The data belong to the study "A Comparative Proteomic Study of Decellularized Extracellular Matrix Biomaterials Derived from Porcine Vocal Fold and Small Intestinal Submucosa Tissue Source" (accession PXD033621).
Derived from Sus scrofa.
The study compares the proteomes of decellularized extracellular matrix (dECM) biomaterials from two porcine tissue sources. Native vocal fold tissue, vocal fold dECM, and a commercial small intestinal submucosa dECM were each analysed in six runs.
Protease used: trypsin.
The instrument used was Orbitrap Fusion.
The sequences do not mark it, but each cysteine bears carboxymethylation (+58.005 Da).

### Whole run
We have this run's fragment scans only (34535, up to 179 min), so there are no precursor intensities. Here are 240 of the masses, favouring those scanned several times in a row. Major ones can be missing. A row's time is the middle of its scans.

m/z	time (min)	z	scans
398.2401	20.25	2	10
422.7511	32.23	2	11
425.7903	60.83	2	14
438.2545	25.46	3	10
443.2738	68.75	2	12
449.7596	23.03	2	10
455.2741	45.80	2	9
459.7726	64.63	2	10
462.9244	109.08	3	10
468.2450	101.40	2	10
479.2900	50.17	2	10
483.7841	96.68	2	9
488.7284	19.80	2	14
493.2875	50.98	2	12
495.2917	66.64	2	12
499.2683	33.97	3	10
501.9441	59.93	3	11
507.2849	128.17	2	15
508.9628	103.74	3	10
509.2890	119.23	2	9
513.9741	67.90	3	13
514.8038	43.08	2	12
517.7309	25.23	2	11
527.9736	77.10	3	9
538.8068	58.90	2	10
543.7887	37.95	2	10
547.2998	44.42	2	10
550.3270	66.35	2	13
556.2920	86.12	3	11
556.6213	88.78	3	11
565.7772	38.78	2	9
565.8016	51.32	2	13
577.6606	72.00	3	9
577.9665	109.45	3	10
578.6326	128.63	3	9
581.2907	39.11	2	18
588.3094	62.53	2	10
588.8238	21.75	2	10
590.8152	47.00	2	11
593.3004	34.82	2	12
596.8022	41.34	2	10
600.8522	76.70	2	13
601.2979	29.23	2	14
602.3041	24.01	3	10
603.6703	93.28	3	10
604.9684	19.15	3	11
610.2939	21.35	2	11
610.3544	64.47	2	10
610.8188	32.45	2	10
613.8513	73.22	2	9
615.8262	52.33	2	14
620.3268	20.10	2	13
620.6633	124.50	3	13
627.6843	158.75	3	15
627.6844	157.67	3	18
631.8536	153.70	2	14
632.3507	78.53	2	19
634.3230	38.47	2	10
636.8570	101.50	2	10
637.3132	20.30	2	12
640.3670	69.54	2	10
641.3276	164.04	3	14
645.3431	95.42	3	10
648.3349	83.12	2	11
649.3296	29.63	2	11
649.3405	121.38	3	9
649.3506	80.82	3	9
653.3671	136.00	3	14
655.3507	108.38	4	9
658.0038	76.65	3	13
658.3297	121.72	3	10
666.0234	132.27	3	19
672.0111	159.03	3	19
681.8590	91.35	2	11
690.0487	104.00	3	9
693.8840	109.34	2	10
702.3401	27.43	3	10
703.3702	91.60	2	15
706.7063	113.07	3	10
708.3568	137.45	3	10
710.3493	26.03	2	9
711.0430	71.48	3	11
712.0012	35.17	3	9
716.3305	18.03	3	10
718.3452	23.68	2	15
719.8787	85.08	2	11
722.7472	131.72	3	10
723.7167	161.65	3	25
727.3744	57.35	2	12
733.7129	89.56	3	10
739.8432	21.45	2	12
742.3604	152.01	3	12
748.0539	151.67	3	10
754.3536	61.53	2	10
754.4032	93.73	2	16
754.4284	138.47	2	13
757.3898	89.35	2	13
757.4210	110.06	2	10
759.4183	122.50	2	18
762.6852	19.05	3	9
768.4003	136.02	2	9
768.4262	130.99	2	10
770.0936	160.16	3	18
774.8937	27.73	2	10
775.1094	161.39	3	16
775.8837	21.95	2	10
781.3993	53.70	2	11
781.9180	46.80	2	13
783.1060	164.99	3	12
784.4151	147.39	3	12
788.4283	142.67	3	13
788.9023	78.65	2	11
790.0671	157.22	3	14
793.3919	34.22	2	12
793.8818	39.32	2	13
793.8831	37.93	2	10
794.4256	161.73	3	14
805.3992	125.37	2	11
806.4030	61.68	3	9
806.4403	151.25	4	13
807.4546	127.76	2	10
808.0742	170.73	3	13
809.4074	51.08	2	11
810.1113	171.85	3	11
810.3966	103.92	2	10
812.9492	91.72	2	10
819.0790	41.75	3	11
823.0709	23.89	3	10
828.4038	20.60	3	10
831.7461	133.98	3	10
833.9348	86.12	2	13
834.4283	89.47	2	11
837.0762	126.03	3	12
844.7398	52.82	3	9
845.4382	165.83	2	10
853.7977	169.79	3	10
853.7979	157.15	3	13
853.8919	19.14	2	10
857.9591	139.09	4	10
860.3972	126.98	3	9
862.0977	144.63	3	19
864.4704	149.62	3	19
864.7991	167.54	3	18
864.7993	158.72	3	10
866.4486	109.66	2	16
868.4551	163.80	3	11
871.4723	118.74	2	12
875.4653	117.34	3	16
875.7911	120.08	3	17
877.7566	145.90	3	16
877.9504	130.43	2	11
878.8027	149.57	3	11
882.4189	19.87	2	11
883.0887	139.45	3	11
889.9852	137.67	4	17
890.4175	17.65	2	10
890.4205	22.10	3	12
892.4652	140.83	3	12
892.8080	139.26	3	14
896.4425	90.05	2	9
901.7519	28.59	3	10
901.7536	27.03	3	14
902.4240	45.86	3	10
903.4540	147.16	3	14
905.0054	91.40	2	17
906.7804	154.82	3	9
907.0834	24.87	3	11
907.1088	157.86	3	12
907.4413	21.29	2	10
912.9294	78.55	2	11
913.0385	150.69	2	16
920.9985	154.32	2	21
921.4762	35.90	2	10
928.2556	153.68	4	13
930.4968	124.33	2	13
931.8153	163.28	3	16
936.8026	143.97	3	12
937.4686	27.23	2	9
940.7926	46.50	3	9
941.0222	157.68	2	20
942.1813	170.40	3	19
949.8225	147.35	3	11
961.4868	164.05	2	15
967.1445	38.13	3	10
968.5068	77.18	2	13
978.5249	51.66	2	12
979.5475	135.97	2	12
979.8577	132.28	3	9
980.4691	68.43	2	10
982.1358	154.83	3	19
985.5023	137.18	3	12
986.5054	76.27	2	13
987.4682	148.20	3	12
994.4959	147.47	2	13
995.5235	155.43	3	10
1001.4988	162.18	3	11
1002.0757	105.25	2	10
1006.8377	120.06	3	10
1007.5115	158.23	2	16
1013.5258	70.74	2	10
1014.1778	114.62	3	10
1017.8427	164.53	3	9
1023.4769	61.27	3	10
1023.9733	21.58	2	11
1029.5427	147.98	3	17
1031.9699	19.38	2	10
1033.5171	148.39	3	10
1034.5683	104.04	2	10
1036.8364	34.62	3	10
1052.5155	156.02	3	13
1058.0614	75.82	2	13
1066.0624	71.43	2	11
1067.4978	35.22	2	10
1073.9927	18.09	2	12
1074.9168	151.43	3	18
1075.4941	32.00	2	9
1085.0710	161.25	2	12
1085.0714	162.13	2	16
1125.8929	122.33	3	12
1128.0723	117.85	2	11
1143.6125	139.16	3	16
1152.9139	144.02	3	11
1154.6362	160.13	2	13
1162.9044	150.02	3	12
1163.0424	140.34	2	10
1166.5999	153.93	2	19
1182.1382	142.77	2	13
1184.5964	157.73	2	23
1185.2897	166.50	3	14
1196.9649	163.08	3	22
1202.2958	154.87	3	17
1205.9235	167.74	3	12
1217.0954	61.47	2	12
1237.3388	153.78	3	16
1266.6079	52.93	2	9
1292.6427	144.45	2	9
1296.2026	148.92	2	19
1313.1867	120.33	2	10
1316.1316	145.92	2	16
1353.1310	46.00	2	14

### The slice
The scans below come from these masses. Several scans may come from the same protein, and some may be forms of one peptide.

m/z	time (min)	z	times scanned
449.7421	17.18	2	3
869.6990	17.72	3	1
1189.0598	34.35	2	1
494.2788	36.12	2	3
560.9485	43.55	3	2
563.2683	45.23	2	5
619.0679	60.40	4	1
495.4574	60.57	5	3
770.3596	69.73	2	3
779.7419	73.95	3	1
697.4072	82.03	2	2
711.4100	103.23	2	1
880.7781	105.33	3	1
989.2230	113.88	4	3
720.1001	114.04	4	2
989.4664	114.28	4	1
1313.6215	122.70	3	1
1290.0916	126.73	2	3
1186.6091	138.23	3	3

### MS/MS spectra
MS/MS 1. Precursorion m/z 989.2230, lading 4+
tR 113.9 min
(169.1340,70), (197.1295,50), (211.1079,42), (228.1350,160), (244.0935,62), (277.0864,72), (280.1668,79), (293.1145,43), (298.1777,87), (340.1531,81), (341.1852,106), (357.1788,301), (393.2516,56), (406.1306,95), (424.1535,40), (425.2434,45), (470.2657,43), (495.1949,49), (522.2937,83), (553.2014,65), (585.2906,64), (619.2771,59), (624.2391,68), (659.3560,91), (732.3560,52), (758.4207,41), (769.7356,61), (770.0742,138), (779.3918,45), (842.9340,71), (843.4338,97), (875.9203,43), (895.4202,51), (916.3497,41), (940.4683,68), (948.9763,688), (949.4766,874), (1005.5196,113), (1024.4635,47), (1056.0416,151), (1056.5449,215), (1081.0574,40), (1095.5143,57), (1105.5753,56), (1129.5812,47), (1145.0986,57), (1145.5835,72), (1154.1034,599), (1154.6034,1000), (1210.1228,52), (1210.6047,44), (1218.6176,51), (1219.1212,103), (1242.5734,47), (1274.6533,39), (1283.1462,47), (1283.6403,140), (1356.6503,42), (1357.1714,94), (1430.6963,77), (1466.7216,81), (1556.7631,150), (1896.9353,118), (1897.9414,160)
Fragment assignments: 522.2937: y4; 659.3560: y5 +H; 758.4207: y6 +V; 1129.5812: y9 +EEI; 1556.7631: y13; 842.9340: y14 2+ +K; 1896.9353: y16 +PD; 948.9763: y16 2+; 1005.5196: y17 2+ +I; 1056.0416: y18 2+ +T; 1105.5753: y19 2+ +V; 1154.1034: y20 2+ +P; 769.7356: y20 3+; 1218.6176: y21 2+ +E; 1283.1462: y22 2+ +E; 1356.6503: y23 2+ +M(+15.99); 228.1350: b2 +LN; 357.1788: b3 +E; 470.2657: b4 +I; 585.2906: b5 +D; 732.3560: b6 +F; 895.4202: b7 +Y; 1024.4635: b8 +E; 1095.5143: b9 +A; 1242.5734: b10 +F; 940.4683: y16-NH3 2+; 1145.0986: y20-H2O 2+; 1145.5835: y20-NH3 2+; 1210.1228: y21-NH3 2+; 211.1079: b2-NH3; 340.1531: b3-NH3; 169.1340: internal-PV-CO; 197.1295: internal-PV; 244.0935: internal-NE; 277.0864: internal-M(+15.99)E; 280.1668: internal-PVT-H2O; 293.1145: internal-YE; 298.1777: internal-PVT; 341.1852: internal-PDK; 406.1306: internal-M(+15.99)EE; 424.1535: internal-FM(+15.99)E; 495.1949: internal-EAFM(+15.99); 553.2014: internal-FM(+15.99)EE; 770.0742: y20 3+ iso1; 843.4338: y14 2+ iso1; 949.4766: y16 2+ iso1; 1056.5449: y18 2+ iso1; 1154.6034: y20 2+ iso1; 1219.1212: y21 2+ iso1; 1283.6403: y22 2+ iso1; 1897.9414: y16 iso1
First choice: LNEIDFYEAFM(+15.99)EEPVTIPDKPNSEEEIVHFVEK - 99%

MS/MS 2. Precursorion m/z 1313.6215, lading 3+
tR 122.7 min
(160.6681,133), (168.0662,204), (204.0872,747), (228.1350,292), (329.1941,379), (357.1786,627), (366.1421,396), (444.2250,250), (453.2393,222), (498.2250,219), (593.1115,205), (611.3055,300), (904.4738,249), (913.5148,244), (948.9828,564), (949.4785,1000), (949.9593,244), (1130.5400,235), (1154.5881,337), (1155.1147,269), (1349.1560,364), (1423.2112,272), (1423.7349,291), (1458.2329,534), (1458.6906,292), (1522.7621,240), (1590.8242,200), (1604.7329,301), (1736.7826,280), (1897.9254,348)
Fragment assignments: 1897.9254: y16; 1154.5881: y20 2+; 1349.1560: y23 2+ +MEE; 228.1350: b2 +LN; 357.1786: b3 +E; 453.2393: b4-NH3
First choice: LNEIDFYEAFMEEPVTIPDKPN(+0.98)SEEEIVHFVEK - 35%

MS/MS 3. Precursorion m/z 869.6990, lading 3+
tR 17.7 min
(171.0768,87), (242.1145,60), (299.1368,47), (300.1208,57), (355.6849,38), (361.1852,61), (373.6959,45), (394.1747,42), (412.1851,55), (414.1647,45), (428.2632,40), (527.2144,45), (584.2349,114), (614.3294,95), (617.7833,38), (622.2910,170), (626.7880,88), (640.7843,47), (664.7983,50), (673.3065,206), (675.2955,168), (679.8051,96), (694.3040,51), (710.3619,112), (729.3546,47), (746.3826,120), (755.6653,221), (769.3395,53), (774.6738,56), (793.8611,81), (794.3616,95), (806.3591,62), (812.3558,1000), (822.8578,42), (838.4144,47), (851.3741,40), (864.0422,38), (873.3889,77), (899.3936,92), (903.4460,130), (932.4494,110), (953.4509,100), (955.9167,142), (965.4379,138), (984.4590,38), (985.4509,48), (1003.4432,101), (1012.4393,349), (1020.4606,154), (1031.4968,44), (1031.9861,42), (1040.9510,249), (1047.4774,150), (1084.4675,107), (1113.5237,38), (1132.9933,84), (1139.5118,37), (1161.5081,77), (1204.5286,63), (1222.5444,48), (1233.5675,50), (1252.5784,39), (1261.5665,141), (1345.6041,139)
Fragment assignments: 428.2632: y4; 614.3294: y6 +GE; 729.3546: y7 +D; 622.2910: y12 2+; 679.8051: y13 2+ +D; 899.3936: y18 2+; 955.9167: y19 2+ +P(+15.99); 1012.4393: y20 2+ +P(+15.99); 1040.9510: y21 2+ +G; 1084.4675: y22 2+ +S; 1132.9933: y23 2+ +P; 1161.5081: y24 2+ +G; 774.6738: y24 3+; 812.3558: y25 3+ +P(+15.99); 527.2144: b6; 584.2349: b7 +G; 1003.4432: y20-H2O 2+; 242.1145: internal-GPS; 299.1368: internal-GPSG; 412.1851: internal-P(+15.99)GPSG
First choice: GDP(+15.99)GPSGP(+15.99)P(+15.99)GPP(+15.99)GDDGERGDDGEVGPR - 35%

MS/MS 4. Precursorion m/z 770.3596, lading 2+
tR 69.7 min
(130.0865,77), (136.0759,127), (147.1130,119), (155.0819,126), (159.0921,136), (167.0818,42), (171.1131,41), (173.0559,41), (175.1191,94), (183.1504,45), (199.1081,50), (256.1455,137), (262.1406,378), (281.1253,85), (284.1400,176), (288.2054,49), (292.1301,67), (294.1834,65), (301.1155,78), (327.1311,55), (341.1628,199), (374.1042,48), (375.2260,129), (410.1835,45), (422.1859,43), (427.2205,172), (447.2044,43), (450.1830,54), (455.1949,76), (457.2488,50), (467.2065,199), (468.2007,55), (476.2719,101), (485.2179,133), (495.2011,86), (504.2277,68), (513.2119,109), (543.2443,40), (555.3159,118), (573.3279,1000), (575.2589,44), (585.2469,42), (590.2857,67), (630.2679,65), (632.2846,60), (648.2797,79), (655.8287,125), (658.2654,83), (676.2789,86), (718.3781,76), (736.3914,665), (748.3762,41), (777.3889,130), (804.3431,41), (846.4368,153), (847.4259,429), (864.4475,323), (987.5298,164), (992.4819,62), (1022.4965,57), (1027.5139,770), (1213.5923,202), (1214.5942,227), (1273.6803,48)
Fragment assignments: 147.1130: y1 +K; 262.1406: y2 +D; 375.2260: y3 +I; 476.2719: y4 +T; 573.3279: y5 +P; 736.3914: y6 +Y; 864.4475: y7 +Q; 1027.5139: y8 +Y; 1213.5923: y9 +W; 655.8287: y10 2+ +P; 173.0559: b2 +GD; 327.1311: b4 +GP; 513.2119: b5 +W; 676.2789: b6 +Y; 804.3431: b7 +Q; 130.0865: y1-NH3; 555.3159: y5-H2O; 718.3781: y6-H2O; 846.4368: y7-H2O; 847.4259: y7-NH3; 495.2011: b5-H2O; 658.2654: b6-H2O; 485.2179: a5; 648.2797: a6; 155.0819: internal-GP; 171.1131: internal-PT-CO; 199.1081: internal-PT; 256.1455: internal-PW-CO; 284.1400: internal-PW; 292.1301: internal-YQ; 341.1628: internal-GPW; 427.2205: internal-PTID; 447.2044: internal-PWY; 455.1949: internal-YQY; 504.2277: internal-GPWY; 136.0759: imm. Y; 159.0921: imm. W; 1214.5942: y9 iso1
First choice: GDGPWYQYPTIDK - 99%

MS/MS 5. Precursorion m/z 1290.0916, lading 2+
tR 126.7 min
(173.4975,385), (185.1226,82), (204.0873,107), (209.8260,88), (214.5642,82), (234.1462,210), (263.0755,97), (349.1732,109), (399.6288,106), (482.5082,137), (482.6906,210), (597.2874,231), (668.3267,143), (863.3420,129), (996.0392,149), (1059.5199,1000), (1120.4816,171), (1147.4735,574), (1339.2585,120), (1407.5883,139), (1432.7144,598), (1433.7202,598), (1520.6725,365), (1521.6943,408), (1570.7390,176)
Fragment assignments: 234.1462: y2 +SK; 349.1732: y3 +D; 597.2874: y5 +TF; 668.3267: y6 +A; 1059.5199: y9 +PFF; 1432.7144: y12 +PYI; 863.3420: b8; 1147.4735: b10 +FH; 1407.5883: b12 +PY; 1520.6725: b13 +I; 1433.7202: y12 iso1
First choice: AFEDAAEEFHPYIPFFATFDSK - 90%

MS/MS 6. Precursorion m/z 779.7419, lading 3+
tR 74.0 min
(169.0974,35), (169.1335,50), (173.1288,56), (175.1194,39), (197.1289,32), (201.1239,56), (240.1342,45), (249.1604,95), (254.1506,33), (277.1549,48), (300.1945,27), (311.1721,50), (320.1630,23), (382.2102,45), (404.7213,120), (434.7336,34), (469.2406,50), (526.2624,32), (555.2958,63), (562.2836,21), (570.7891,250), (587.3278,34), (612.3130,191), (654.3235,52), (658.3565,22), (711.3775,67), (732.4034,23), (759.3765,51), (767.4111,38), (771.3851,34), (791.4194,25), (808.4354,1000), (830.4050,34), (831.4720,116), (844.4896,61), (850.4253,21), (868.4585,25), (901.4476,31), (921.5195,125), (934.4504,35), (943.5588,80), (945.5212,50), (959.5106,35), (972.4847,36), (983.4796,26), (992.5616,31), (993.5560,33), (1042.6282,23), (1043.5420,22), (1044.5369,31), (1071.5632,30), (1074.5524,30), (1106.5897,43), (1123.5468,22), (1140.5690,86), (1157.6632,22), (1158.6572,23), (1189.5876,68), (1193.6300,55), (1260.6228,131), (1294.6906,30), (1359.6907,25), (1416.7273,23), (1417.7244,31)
Fragment assignments: 175.1194: y1 +R; 555.2958: y5; 612.3130: y6 +G; 711.3775: y7 +V; 808.4354: y8 +P; 404.7213: y8 2+; 921.5195: y9 +L; 992.5616: y10 +A; 1106.5897: y11 +N; 1193.6300: y12 +S; 1294.6906: y13 +T; 277.1549: b2 +LY; 587.3278: b6; 658.3565: b7 +A; 1043.5420: b11; 1416.7273: b15; 791.4194: y8-NH3; 249.1604: a2; 169.0974: internal-PA; 169.1335: internal-PV-CO; 197.1289: internal-PV; 240.1342: internal-PAA; 254.1506: internal-PVG; 311.1721: internal-PAAA; 382.2102: internal-PAAAA; 469.2406: internal-PAAAAS; 1417.7244: b15 iso1
First choice: LYPAAAASGQLTSNALPVGPGPER - 99%

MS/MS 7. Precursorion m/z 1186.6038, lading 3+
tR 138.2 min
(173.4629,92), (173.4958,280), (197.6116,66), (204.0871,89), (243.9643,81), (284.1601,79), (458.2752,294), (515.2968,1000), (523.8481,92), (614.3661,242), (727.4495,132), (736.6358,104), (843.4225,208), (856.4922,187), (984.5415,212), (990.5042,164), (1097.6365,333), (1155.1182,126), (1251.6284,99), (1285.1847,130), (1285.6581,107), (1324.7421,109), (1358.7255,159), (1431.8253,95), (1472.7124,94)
Fragment assignments: 458.2752: y4; 515.2968: y5 +G; 614.3661: y6 +V; 727.4495: y7 +L; 856.4922: y8 +E; 984.5415: y9 +Q; 1097.6365: y10 +L; 843.4225: b8; 990.5042: b9 +F; 284.1601: internal-PSV
First choice: GQLTTDQVFPYPSVLNEDQTQVLQELVGPVSR - 90%

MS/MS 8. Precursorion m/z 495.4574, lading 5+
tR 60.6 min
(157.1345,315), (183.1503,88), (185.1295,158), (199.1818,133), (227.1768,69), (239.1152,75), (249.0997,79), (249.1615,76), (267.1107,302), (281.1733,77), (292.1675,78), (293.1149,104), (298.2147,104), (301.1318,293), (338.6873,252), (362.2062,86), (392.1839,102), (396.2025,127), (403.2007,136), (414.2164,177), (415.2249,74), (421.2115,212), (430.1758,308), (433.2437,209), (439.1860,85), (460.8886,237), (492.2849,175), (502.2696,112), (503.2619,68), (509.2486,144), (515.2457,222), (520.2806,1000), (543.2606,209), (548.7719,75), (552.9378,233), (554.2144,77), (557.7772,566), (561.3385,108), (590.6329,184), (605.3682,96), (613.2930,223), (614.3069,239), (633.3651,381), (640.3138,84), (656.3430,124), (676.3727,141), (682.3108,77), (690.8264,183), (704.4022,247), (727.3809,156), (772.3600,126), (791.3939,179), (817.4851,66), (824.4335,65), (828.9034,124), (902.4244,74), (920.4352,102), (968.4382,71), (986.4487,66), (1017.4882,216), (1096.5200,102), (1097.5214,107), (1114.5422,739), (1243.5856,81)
Fragment assignments: 362.2062: y3 +SQK; 433.2437: y4 +A; 561.3385: y5 +K; 281.1733: y5 2+; 676.3727: y6 +D; 338.6873: y6 2+; 791.3939: y7 +D; 396.2025: y7 2+; 920.4352: y8 +E; 1017.4882: y9 +P; 509.2486: y9 2+; 1114.5422: y10 +P; 557.7772: y10 2+; 1243.5856: y11 +E; 690.8264: y12 2+ +H; 460.8886: y12 3+; 772.3600: y13 2+ +Y; 515.2457: y13 3+; 828.9034: y14 2+ +L; 552.9378: y14 3+; 590.6329: y15 3+ +L; 614.3069: y16 3+ +A; 292.1675: b2 +KY; 421.2115: b3 +E; 520.2806: b4 +V; 633.3651: b5 +L; 704.4022: b6 +A; 817.4851: b7 +L; 902.4244: y8-H2O; 1097.5214: y10-NH3; 548.7719: y10-H2O 2+; 613.2930: y11-H2O 2+; 682.3108: y12-NH3 2+; 403.2007: b3-H2O; 502.2696: b4-H2O; 492.2849: a4; 605.3682: a5; 157.1345: internal-LA-CO; 185.1295: internal-LA; 199.1818: internal-LL-CO; 227.1768: internal-LL; 239.1152: internal-HE-CO; 249.0997: internal-HE-H2O; 267.1107: internal-HE; 293.1149: internal-YE; 298.2147: internal-LAL; 301.1318: internal-YH; 392.1839: internal-YEV; 414.2164: internal-LYH; 430.1758: internal-YHE; 439.1860: internal-PPED; 543.2606: internal-LYHE; 554.2144: internal-PPEDD
First choice: KYEVLALLYHEPPEDDKASQK - 99%

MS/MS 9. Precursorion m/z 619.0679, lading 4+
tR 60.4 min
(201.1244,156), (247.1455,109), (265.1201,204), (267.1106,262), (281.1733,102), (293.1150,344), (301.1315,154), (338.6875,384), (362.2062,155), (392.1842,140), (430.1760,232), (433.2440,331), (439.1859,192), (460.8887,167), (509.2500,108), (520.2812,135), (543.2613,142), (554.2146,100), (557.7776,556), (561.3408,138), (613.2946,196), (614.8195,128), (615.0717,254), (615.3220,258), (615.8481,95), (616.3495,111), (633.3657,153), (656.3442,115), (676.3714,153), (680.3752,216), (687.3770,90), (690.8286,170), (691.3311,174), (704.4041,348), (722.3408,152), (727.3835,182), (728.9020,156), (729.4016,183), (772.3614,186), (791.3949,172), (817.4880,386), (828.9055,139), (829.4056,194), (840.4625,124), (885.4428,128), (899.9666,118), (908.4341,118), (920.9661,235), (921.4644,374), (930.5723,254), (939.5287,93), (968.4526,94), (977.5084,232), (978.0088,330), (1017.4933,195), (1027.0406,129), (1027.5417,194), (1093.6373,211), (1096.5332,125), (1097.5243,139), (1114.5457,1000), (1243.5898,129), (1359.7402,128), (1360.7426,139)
Same neutral mass as scan 8, in a different charge state and at about the same time. The peaks in common include scan 8's y9 2+, y10, y10 2+, y11, y12 2+, y12 3+, y13 2+ and y14 2+.
Fragment assignments: 362.2062: y3 +SQK; 433.2440: y4 +A; 561.3408: y5 +K; 281.1733: y5 2+; 676.3714: y6 +D; 338.6875: y6 2+; 791.3949: y7 +D; 1017.4933: y9 +PE; 509.2500: y9 2+; 1114.5457: y10 +P; 557.7776: y10 2+; 1243.5898: y11 +E; 690.8286: y12 2+ +H; 460.8887: y12 3+; 772.3614: y13 2+ +Y; 828.9055: y14 2+ +L; 885.4428: y15 2+ +L; 920.9661: y16 2+ +A; 977.5084: y17 2+ +L; 1027.0406: y18 2+ +V; 520.2812: b4; 633.3657: b5 +L; 704.4041: b6 +A; 817.4880: b7 +L; 930.5723: b8 +L; 1093.6373: b9 +Y; 615.8481: b10 2+ +H; 1359.7402: b11 +E; 680.3752: b11 2+; 728.9020: b12 2+ +P; 1096.5332: y10-H2O; 1097.5243: y10-NH3; 613.2946: y11-H2O 2+; 687.3770: b6-NH3; 614.8195: parent-NH3 4+; 265.1201: internal-YE-CO; 267.1106: internal-HE; 293.1150: internal-YE; 301.1315: internal-YH; 392.1842: internal-YEV; 430.1760: internal-YHE; 439.1859: internal-PPED; 543.2613: internal-LYHE; 554.2146: internal-PPEDD; 615.0717: parent-NH3 4+ iso1; 615.3220: parent-NH3 4+ iso2; 616.3495: b10 2+ iso1; 691.3311: y12 2+ iso1; 729.4016: b12 2+ iso1; 829.4056: y14 2+ iso1; 921.4644: y16 2+ iso1; 978.0088: y17 2+ iso1; 1027.5417: y18 2+ iso1; 1360.7426: b11 iso1
First choice: KYEVLALLYHEPPEDDKASQK - 99%

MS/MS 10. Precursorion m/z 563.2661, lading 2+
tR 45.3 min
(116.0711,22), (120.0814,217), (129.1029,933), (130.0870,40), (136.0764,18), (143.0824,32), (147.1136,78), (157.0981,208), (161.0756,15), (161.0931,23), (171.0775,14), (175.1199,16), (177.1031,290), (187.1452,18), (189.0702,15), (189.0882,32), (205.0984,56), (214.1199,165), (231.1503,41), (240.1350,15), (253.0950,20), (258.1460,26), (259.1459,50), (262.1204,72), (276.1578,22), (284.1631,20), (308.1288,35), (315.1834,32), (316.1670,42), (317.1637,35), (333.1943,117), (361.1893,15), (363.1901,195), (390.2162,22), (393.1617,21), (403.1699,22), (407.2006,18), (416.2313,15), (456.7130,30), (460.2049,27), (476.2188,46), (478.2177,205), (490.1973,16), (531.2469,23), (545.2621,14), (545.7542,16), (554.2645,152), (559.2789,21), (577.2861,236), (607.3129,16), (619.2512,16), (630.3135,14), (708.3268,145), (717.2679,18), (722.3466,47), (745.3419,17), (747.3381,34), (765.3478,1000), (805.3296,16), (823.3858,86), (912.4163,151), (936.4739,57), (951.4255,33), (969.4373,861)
Fragment assignments: 147.1136: y1 +K; 276.1578: y2 +E; 363.1901: y3 +S; 478.2177: y4 +D; 577.2861: y5 +V; 708.3268: y6 +M; 765.3478: y7 +G; 912.4163: y8 +F; 456.7130: y8 2+; 969.4373: y9 +G; 157.0981: b2 +GV; 214.1199: b3 +G; 361.1893: b4 +F; 130.0870: y1-NH3; 258.1460: y2-H2O; 460.2049: y4-H2O; 559.2789: y5-H2O; 747.3381: y7-H2O; 951.4255: y9-H2O; 476.2188: y9-H2O 2+; 531.2469: b6-H2O; 630.3135: b7-H2O; 745.3419: b8-H2O; 129.1029: a2; 333.1943: a4; 554.2645: parent-H2O 2+; 161.0756: internal-GM-CO; 177.1031: internal-GF-CO; 189.0702: internal-GM; 205.0984: internal-GF; 262.1204: internal-GFG; 393.1617: internal-GFGM; 403.1699: internal-GMVD; 120.0814: imm. F
First choice: GVGFGMVDSEK - 99%

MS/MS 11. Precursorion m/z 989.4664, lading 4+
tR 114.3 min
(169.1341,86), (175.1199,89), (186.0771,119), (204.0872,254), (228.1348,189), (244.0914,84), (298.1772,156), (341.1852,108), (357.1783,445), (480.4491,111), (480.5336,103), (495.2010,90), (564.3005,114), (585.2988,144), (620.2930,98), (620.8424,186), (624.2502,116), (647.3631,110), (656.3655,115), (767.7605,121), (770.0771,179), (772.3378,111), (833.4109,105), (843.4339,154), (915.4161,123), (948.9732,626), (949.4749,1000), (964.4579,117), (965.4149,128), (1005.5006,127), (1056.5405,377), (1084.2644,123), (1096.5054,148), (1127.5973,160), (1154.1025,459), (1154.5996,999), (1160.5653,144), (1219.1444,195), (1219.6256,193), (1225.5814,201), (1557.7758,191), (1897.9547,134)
Fragment assignments: 1557.7758: y13; 843.4339: y14 2+ +K; 1897.9547: y16 +PD; 949.4749: y16 2+; 1056.5405: y18 2+ +TI; 1154.5996: y20 2+ +PV; 770.0771: y20 3+; 1219.1444: y21 2+ +E; 228.1348: b2 +LN; 357.1783: b3 +E; 585.2988: b5 +ID; 1225.5814: b10-NH3; 298.1772: internal-PVT; 341.1852: internal-PDK; 495.2010: internal-EAFM(+15.99)
First choice: LNEIDFYEAFM(+15.99)EEPVTIPDKPN(+0.98)SEEEIVHFVEK - 40%

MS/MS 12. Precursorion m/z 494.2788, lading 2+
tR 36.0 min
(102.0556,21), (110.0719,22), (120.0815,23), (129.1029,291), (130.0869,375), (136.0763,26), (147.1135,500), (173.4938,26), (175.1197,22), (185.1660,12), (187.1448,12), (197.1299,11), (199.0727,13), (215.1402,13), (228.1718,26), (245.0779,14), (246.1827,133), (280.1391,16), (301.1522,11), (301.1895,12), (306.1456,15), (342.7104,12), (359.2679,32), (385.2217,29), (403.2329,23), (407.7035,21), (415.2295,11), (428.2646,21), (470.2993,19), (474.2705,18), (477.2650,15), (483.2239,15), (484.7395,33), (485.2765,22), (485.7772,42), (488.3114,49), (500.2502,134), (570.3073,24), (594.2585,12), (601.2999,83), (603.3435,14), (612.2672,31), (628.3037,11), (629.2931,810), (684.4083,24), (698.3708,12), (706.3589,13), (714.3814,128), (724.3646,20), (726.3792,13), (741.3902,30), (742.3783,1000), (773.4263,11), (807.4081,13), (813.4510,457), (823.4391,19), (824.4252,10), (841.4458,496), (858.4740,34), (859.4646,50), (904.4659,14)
Fragment assignments: 147.1135: y1 +K; 246.1827: y2 +V; 359.2679: y3 +I; 488.3114: y4 +E; 500.2502: b4; 629.2931: b5 +E; 742.3783: b6 +I; 841.4458: b7 +V; 129.1029: y1-H2O; 130.0869: y1-NH3; 228.1718: y2-H2O; 470.2993: y4-H2O; 483.2239: b4-NH3; 612.2672: b5-NH3; 306.1456: b5-H2O 2+; 724.3646: b6-H2O; 823.4391: b7-H2O; 824.4252: b7-NH3; 102.0556: a1; 601.2999: a5; 714.3814: a6; 813.4510: a7; 485.2765: parent-H2O 2+
First choice: EKQNEIVK - 70%; EERDVLVK - 25%
Another sequence also explains some of the peaks.

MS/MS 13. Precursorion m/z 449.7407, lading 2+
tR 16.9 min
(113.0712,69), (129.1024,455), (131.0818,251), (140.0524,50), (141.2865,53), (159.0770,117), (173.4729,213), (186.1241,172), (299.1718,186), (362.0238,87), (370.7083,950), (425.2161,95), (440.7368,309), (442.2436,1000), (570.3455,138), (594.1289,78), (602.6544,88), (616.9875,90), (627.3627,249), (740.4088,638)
Fragment assignments: 442.2436: y4; 570.3455: y5 +K; 627.3627: y6 +G; 740.4088: y7 +P(+15.99); 370.7083: y7 2+; 159.0770: b2 +GT; 425.2161: y4-NH3; 131.0818: a2; 440.7368: parent-H2O 2+; 186.1241: internal-GK; 299.1718: internal-P(+15.99)GK
First choice: GTP(+15.99)GKP(+15.99)GPR - 70%

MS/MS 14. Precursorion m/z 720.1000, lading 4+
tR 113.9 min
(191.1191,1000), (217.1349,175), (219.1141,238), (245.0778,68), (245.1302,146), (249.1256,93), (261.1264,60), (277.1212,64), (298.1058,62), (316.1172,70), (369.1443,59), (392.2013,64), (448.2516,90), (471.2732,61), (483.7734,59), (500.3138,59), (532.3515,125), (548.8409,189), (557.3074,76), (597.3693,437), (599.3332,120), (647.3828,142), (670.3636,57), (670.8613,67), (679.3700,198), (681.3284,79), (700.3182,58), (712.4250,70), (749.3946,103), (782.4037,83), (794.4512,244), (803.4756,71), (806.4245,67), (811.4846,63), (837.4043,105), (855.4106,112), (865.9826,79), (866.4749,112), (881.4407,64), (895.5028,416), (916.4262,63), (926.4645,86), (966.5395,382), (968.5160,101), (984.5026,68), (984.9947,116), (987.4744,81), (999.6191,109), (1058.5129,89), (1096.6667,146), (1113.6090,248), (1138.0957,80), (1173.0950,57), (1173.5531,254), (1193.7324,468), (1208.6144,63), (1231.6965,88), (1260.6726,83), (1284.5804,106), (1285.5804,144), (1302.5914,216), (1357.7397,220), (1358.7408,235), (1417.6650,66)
Relative to scan 5, the neutral mass is about 298.20 Da heavier. Moved by the same mass: that scan's y2 to 532.3515 (y5 here), y3 to 647.3828 (y6 here), y5 to 895.5028 (y8 here), y6 to 966.5395 (y9 here), y9 to 1357.7397 (y12 here).
Fragment assignments: 532.3515: y5; 647.3828: y6 +D; 794.4512: y7 +F; 895.5028: y8 +T; 448.2516: y8 2+; 966.5395: y9 +A; 483.7734: y9 2+; 1113.6090: y10 +F; 557.3074: y10 2+; 1260.6726: y11 +F; 1357.7397: y12 +P; 679.3700: y12 2+; 219.1141: b2 +AF; 670.3636: y12-H2O 2+; 670.8613: y12-NH3 2+; 191.1191: a2; 298.1058: internal-EDA-H2O; 316.1172: internal-EDA; 392.2013: internal-PFF; 1358.7408: y12 iso1
First choice: AFEDAAEEFHPYIPFFATFDSKVAK - 90%

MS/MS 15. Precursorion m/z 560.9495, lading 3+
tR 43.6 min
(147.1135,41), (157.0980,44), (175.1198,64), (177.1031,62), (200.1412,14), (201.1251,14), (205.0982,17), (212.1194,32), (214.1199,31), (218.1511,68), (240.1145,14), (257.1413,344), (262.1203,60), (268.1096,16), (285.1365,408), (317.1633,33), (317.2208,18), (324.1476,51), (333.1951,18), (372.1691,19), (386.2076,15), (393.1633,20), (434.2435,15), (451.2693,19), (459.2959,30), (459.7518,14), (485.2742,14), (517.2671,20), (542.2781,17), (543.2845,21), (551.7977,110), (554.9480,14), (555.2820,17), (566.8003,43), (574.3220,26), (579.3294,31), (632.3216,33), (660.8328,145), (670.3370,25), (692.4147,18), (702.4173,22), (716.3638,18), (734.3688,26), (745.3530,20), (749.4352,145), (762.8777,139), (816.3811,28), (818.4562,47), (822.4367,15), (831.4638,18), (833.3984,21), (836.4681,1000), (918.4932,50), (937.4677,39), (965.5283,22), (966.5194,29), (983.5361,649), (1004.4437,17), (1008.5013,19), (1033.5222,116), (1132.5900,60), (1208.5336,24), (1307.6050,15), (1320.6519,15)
Relative to scan 10, the neutral mass is about 555.31 Da heavier. Shared peaks include that scan's b2, b3 and y1. Moved by the same mass: that scan's y2 to 831.4638 (y8 here), y3 to 918.4932 (y9 here), y4 to 1033.5222 (y10 here), y5 to 1132.5900 (y11 here), y7 to 1320.6519 (y13 here).
Fragment assignments: 147.1135: y1 +K; 218.1511: y2 +A; 317.2208: y3 +V; 459.2959: y5 +AA; 574.3220: y6 +D; 702.4173: y7 +K; 831.4638: y8 +E; 918.4932: y9 +S; 459.7518: y9 2+; 1033.5222: y10 +D; 517.2671: y10 2+; 1132.5900: y11 +V; 566.8003: y11 2+; 632.3216: y12 2+ +M; 1320.6519: y13 +G; 660.8328: y13 2+; 734.3688: y14 2+ +F; 762.8777: y15 2+ +G; 157.0980: b2 +GV; 214.1199: b3 +G; 200.1412: y2-H2O; 201.1251: y2-NH3; 554.9480: parent-H2O 3+; 262.1203: internal-GFG; 386.2076: internal-KDAA; 393.1633: internal-GFGM; 555.2820: parent-H2O 3+ iso1
First choice: GVGFGMVDSEKDAAVAK - 99%
Probably co-isolated: HFSGLQYLR (2+, m/z 560.80): 175.1198: y1; 285.1365: b2; 372.1691: b3; 451.2693: y3; 542.2781: b5; 579.3294: y4; 670.3370: b6; 692.4147: y5; 749.4352: y6; 833.3984: b7; 836.4681: y7; 983.5361: y8

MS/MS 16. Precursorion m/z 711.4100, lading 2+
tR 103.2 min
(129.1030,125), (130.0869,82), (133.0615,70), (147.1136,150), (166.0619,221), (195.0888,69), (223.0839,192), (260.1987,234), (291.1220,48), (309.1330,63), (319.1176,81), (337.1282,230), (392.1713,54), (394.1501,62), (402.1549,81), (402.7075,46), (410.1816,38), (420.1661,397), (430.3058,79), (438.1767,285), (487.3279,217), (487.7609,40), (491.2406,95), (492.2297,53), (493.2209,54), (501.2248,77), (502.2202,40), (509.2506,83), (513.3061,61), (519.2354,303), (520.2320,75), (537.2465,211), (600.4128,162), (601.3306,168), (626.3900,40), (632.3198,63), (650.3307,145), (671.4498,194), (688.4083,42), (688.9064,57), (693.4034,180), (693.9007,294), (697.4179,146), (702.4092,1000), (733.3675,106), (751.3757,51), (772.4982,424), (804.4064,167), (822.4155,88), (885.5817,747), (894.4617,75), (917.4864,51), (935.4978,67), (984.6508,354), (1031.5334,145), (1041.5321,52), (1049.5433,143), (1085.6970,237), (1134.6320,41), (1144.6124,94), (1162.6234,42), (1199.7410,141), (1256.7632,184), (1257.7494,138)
Fragment assignments: 147.1136: y1 +K; 260.1987: y2 +L; 430.3058: y4 +GI; 487.3279: y5 +G; 600.4128: y6 +L; 671.4498: y7 +A; 772.4982: y8 +T; 885.5817: y9 +L; 984.6508: y10 +V; 1085.6970: y11 +T; 1199.7410: y12 +N; 1256.7632: y13 +G; 166.0619: b1 +(+27.99)-H; 223.0839: b2 +G; 337.1282: b3 +N; 438.1767: b4 +T; 537.2465: b5 +V; 650.3307: b6 +L; 751.3757: b7 +T; 822.4155: b8 +A; 935.4978: b9 +L; 1049.5433: b11 +GG; 1162.6234: b12 +I; 129.1030: y1-H2O; 130.0869: y1-NH3; 319.1176: b3-H2O; 420.1661: b4-H2O; 519.2354: b5-H2O; 632.3198: b6-H2O; 733.3675: b7-H2O; 804.4064: b8-H2O; 402.7075: b8-H2O 2+; 917.4864: b9-H2O; 487.7609: b10-H2O 2+; 1031.5334: b11-H2O; 1144.6124: b12-H2O; 195.0888: a2; 309.1330: a3; 410.1816: a4; 509.2506: a5; 1134.6320: a12; 702.4092: parent-H2O 2+
First choice: (+27.99)-HGNTVLTALGGILK - 90%

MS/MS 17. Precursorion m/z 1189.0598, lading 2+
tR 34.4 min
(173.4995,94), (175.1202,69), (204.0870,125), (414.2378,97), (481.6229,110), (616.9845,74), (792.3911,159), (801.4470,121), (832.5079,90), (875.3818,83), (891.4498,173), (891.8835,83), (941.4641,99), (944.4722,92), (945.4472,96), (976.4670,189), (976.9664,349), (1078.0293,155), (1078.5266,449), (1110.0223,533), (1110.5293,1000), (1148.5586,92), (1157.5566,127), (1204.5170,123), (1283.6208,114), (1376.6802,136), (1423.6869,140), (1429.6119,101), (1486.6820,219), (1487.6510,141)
Fragment assignments: 175.1202: y1 +R; 1204.5170: y12; 1429.6119: y14 +PQ; 1486.6820: y15 +G; 976.4670: y20 2+; 1110.0223: y23 2+ +PP(+15.99)G; 792.3911: b9; 891.4498: b10 +V; 1078.0293: y23-CH4SO 2+; 976.9664: y20 2+ iso1; 1110.5293: y23 2+ iso1
First choice: TGPP(+15.99)GPP(+15.99)GVVGPQGPTGETGPM(+15.99)GER - 15%; TGPP(+15.99)GPP(+15.99)GVVGPQGPTGETGP(+15.99)MGER - 10%; TGPP(+15.99)GPP(+15.99)GVVGPQGP(+15.99)TGETGPMGER - 10%
These differ only in where the modification sits.

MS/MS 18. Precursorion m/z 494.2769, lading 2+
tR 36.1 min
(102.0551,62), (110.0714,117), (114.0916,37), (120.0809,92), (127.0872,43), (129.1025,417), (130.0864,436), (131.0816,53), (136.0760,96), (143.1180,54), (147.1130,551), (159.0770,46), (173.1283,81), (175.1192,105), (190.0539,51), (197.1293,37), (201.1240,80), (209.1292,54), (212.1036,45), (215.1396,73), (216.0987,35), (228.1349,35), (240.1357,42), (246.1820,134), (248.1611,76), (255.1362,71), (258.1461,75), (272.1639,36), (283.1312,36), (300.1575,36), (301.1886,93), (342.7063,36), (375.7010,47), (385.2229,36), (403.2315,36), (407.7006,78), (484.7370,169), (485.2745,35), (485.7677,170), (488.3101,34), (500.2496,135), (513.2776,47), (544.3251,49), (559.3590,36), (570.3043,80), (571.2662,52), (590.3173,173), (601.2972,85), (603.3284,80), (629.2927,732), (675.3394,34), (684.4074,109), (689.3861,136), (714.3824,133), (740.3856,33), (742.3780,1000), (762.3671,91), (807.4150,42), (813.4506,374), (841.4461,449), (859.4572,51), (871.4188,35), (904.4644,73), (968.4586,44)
Fragment assignments: 147.1130: y1 +K; 246.1820: y2 +V; 488.3101: y4 +EI; 258.1461: b2 +EK; 500.2496: b4 +QN; 629.2927: b5 +E; 742.3780: b6 +I; 841.4461: b7 +V; 129.1025: y1-H2O; 130.0864: y1-NH3; 240.1357: b2-H2O; 102.0551: a1; 601.2972: a5; 714.3824: a6; 813.4506: a7; 485.2745: parent-H2O 2+; 485.7677: parent-NH3 2+
First choice: EKQNEIVK - 85%

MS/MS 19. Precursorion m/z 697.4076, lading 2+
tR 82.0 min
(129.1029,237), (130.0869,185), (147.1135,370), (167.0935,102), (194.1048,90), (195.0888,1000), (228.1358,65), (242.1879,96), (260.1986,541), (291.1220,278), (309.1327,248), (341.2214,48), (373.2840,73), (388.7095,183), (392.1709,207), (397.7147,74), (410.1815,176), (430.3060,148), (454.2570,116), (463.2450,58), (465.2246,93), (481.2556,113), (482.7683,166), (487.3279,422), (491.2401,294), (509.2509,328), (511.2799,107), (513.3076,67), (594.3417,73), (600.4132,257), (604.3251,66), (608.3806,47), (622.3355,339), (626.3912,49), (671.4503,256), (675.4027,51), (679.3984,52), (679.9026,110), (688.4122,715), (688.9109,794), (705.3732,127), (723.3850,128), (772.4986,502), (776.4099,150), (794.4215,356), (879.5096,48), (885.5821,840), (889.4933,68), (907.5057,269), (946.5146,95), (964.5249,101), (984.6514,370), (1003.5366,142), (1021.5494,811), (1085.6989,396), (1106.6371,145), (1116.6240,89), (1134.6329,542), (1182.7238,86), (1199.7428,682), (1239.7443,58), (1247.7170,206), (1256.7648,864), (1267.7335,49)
Compared with scan 16, the neutral mass is about 28.00 Da lighter. The peaks in common include that scan's y6, y7, y8, y9, y10, y11, y12 and y13. Moved by the same mass: scan 16's b4 to 410.1815, b5 to 509.2509, b6 to 622.3355, b7 to 723.3850, b8 to 794.4215.
Fragment assignments: 147.1135: y1 +K; 260.1986: y2 +L; 373.2840: y3 +I; 430.3060: y4 +G; 487.3279: y5 +G; 600.4132: y6 +L; 671.4503: y7 +A; 772.4986: y8 +T; 885.5821: y9 +L; 984.6514: y10 +V; 1085.6989: y11 +T; 1199.7428: y12 +N; 1256.7648: y13 +G; 195.0888: b2 +HG; 309.1327: b3 +N; 410.1815: b4 +T; 509.2509: b5 +V; 622.3355: b6 +L; 723.3850: b7 +T; 794.4215: b8 +A; 397.7147: b8 2+; 907.5057: b9 +L; 454.2570: b9 2+; 964.5249: b10 +G; 482.7683: b10 2+; 1021.5494: b11 +G; 511.2799: b11 2+; 1134.6329: b12 +I; 1247.7170: b13 +L; 129.1029: y1-H2O; 130.0869: y1-NH3; 242.1879: y2-H2O; 1182.7238: y12-NH3; 1239.7443: y13-NH3; 291.1220: b3-H2O; 392.1709: b4-H2O; 491.2401: b5-H2O; 604.3251: b6-H2O; 705.3732: b7-H2O; 776.4099: b8-H2O; 388.7095: b8-H2O 2+; 889.4933: b9-H2O; 946.5146: b10-H2O; 1003.5366: b11-H2O; 1116.6240: b12-H2O; 167.0935: a2; 481.2556: a5; 594.3417: a6; 879.5096: a9; 1106.6371: a12; 688.4122: parent-H2O 2+; 228.1358: internal-LGG; 341.2214: internal-LGGI; 688.9109: parent-H2O 2+ iso1
First choice: HGNTVLTALGGILK - 90%

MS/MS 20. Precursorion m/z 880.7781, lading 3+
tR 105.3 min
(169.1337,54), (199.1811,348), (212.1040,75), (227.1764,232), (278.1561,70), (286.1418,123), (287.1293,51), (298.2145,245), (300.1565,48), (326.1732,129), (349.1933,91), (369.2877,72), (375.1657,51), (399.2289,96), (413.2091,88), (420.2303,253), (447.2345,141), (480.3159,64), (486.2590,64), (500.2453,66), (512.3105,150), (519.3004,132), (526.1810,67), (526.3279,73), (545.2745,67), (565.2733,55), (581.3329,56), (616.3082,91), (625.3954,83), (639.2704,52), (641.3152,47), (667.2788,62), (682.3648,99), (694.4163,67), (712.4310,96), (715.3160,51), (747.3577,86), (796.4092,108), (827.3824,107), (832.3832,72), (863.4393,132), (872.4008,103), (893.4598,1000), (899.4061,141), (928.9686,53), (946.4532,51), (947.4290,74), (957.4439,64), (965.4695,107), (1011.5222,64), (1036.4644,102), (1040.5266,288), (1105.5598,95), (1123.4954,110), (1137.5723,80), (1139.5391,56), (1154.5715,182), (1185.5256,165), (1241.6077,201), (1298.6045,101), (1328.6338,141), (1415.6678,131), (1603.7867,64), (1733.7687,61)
Fragment assignments: 278.1561: y2 +MK; 349.1933: y3 +A; 420.2303: y4 +A; 519.3004: y5 +V; 682.3648: y6 +Y; 796.4092: y7 +N; 893.4598: y8 +P; 447.2345: y8 2+; 1040.5266: y9 +F; 1154.5715: y10 +N; 1241.6077: y11 +S; 1328.6338: y12 +S; 1415.6678: y13 +S; 227.1764: b2 +LI; 298.2145: b3 +A; 512.3105: b5 +VD; 625.3954: b6 +I; 712.4310: b7 +S; 694.4163: b7-H2O; 199.1811: a2; 212.1040: internal-PN; 286.1418: internal-AVD; 326.1732: internal-PVE; 375.1657: internal-PNY; 399.2289: internal-IAVD; 413.2091: internal-DISP; 545.2745: internal-PNYVA
First choice: LIAVDISPVESTSSSNFPNYVAAMK - 99%

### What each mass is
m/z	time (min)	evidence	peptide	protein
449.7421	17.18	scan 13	GTP(+15.99)GKP(+15.99)GPR (uncertain)	Fibrillar collagen NC1 domain-containing protein (A0A8D1RWC2), if the peptide is right
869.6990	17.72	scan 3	GDP(+15.99)GPSGP(+15.99)P(+15.99)GPP(+15.99)GDDGERGDDGEVGPR (only a guess)	Fibrillar collagen NC1 domain-containing protein (A0A8D1RWC2), if the peptide is right
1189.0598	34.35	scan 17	TGPP(+15.99)GPP(+15.99)GVVGPQGPTGETGPM(+15.99)GER (only a guess)	Fibrillar collagen NC1 domain-containing protein (A0A8D1RWC2), if the peptide is right
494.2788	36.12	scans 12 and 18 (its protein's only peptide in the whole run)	EKQNEIVK	CCDC152 (rests on one peptide)
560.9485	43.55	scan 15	GVGFGMVDSEKDAAVAK	CASQ1
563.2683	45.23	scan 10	GVGFGMVDSEK	CASQ1
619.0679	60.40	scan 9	KYEVLALLYHEPPEDDKASQK	CASQ1
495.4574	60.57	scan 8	KYEVLALLYHEPPEDDKASQK	CASQ1
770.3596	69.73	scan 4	GDGPWYQYPTIDK	NDUFB5
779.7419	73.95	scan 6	LYPAAAASGQLTSNALPVGPGPER	LTBP2
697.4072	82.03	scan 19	HGNTVLTALGGILK	MB
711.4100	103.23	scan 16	(+27.99)-HGNTVLTALGGILK	MB
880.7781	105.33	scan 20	LIAVDISPVESTSSSNFPNYVAAMK	sn-1-specific diacylglycerol lipase ABHD11 (A0A8D0ZIS6)
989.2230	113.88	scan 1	LNEIDFYEAFM(+15.99)EEPVTIPDKPNSEEEIVHFVEK	CASQ1
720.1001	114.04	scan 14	AFEDAAEEFHPYIPFFATFDSKVAK	CASQ1
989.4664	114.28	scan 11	LNEIDFYEAFM(+15.99)EEPVTIPDKPN(+0.98)SEEEIVHFVEK (only a guess)	CASQ1, if the peptide is right
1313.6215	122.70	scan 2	LNEIDFYEAFMEEPVTIPDKPN(+0.98)SEEEIVHFVEK (only a guess)	CASQ1, if the peptide is right
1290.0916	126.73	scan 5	AFEDAAEEFHPYIPFFATFDSK	CASQ1
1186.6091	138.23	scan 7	GQLTTDQVFPYPSVLNEDQTQVLQELVGPVSR	ACADVL

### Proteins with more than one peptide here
- Scans 1, 5, 8, 9, 10, 14 and 15: 6 peptides of Calsequestrin (CASQ1, A0A8D0QQ55). These scans cover residues 63-83, 103-119, 196-220 and 226-258 of its 463 residues. Scans 2 and 11 may belong here too.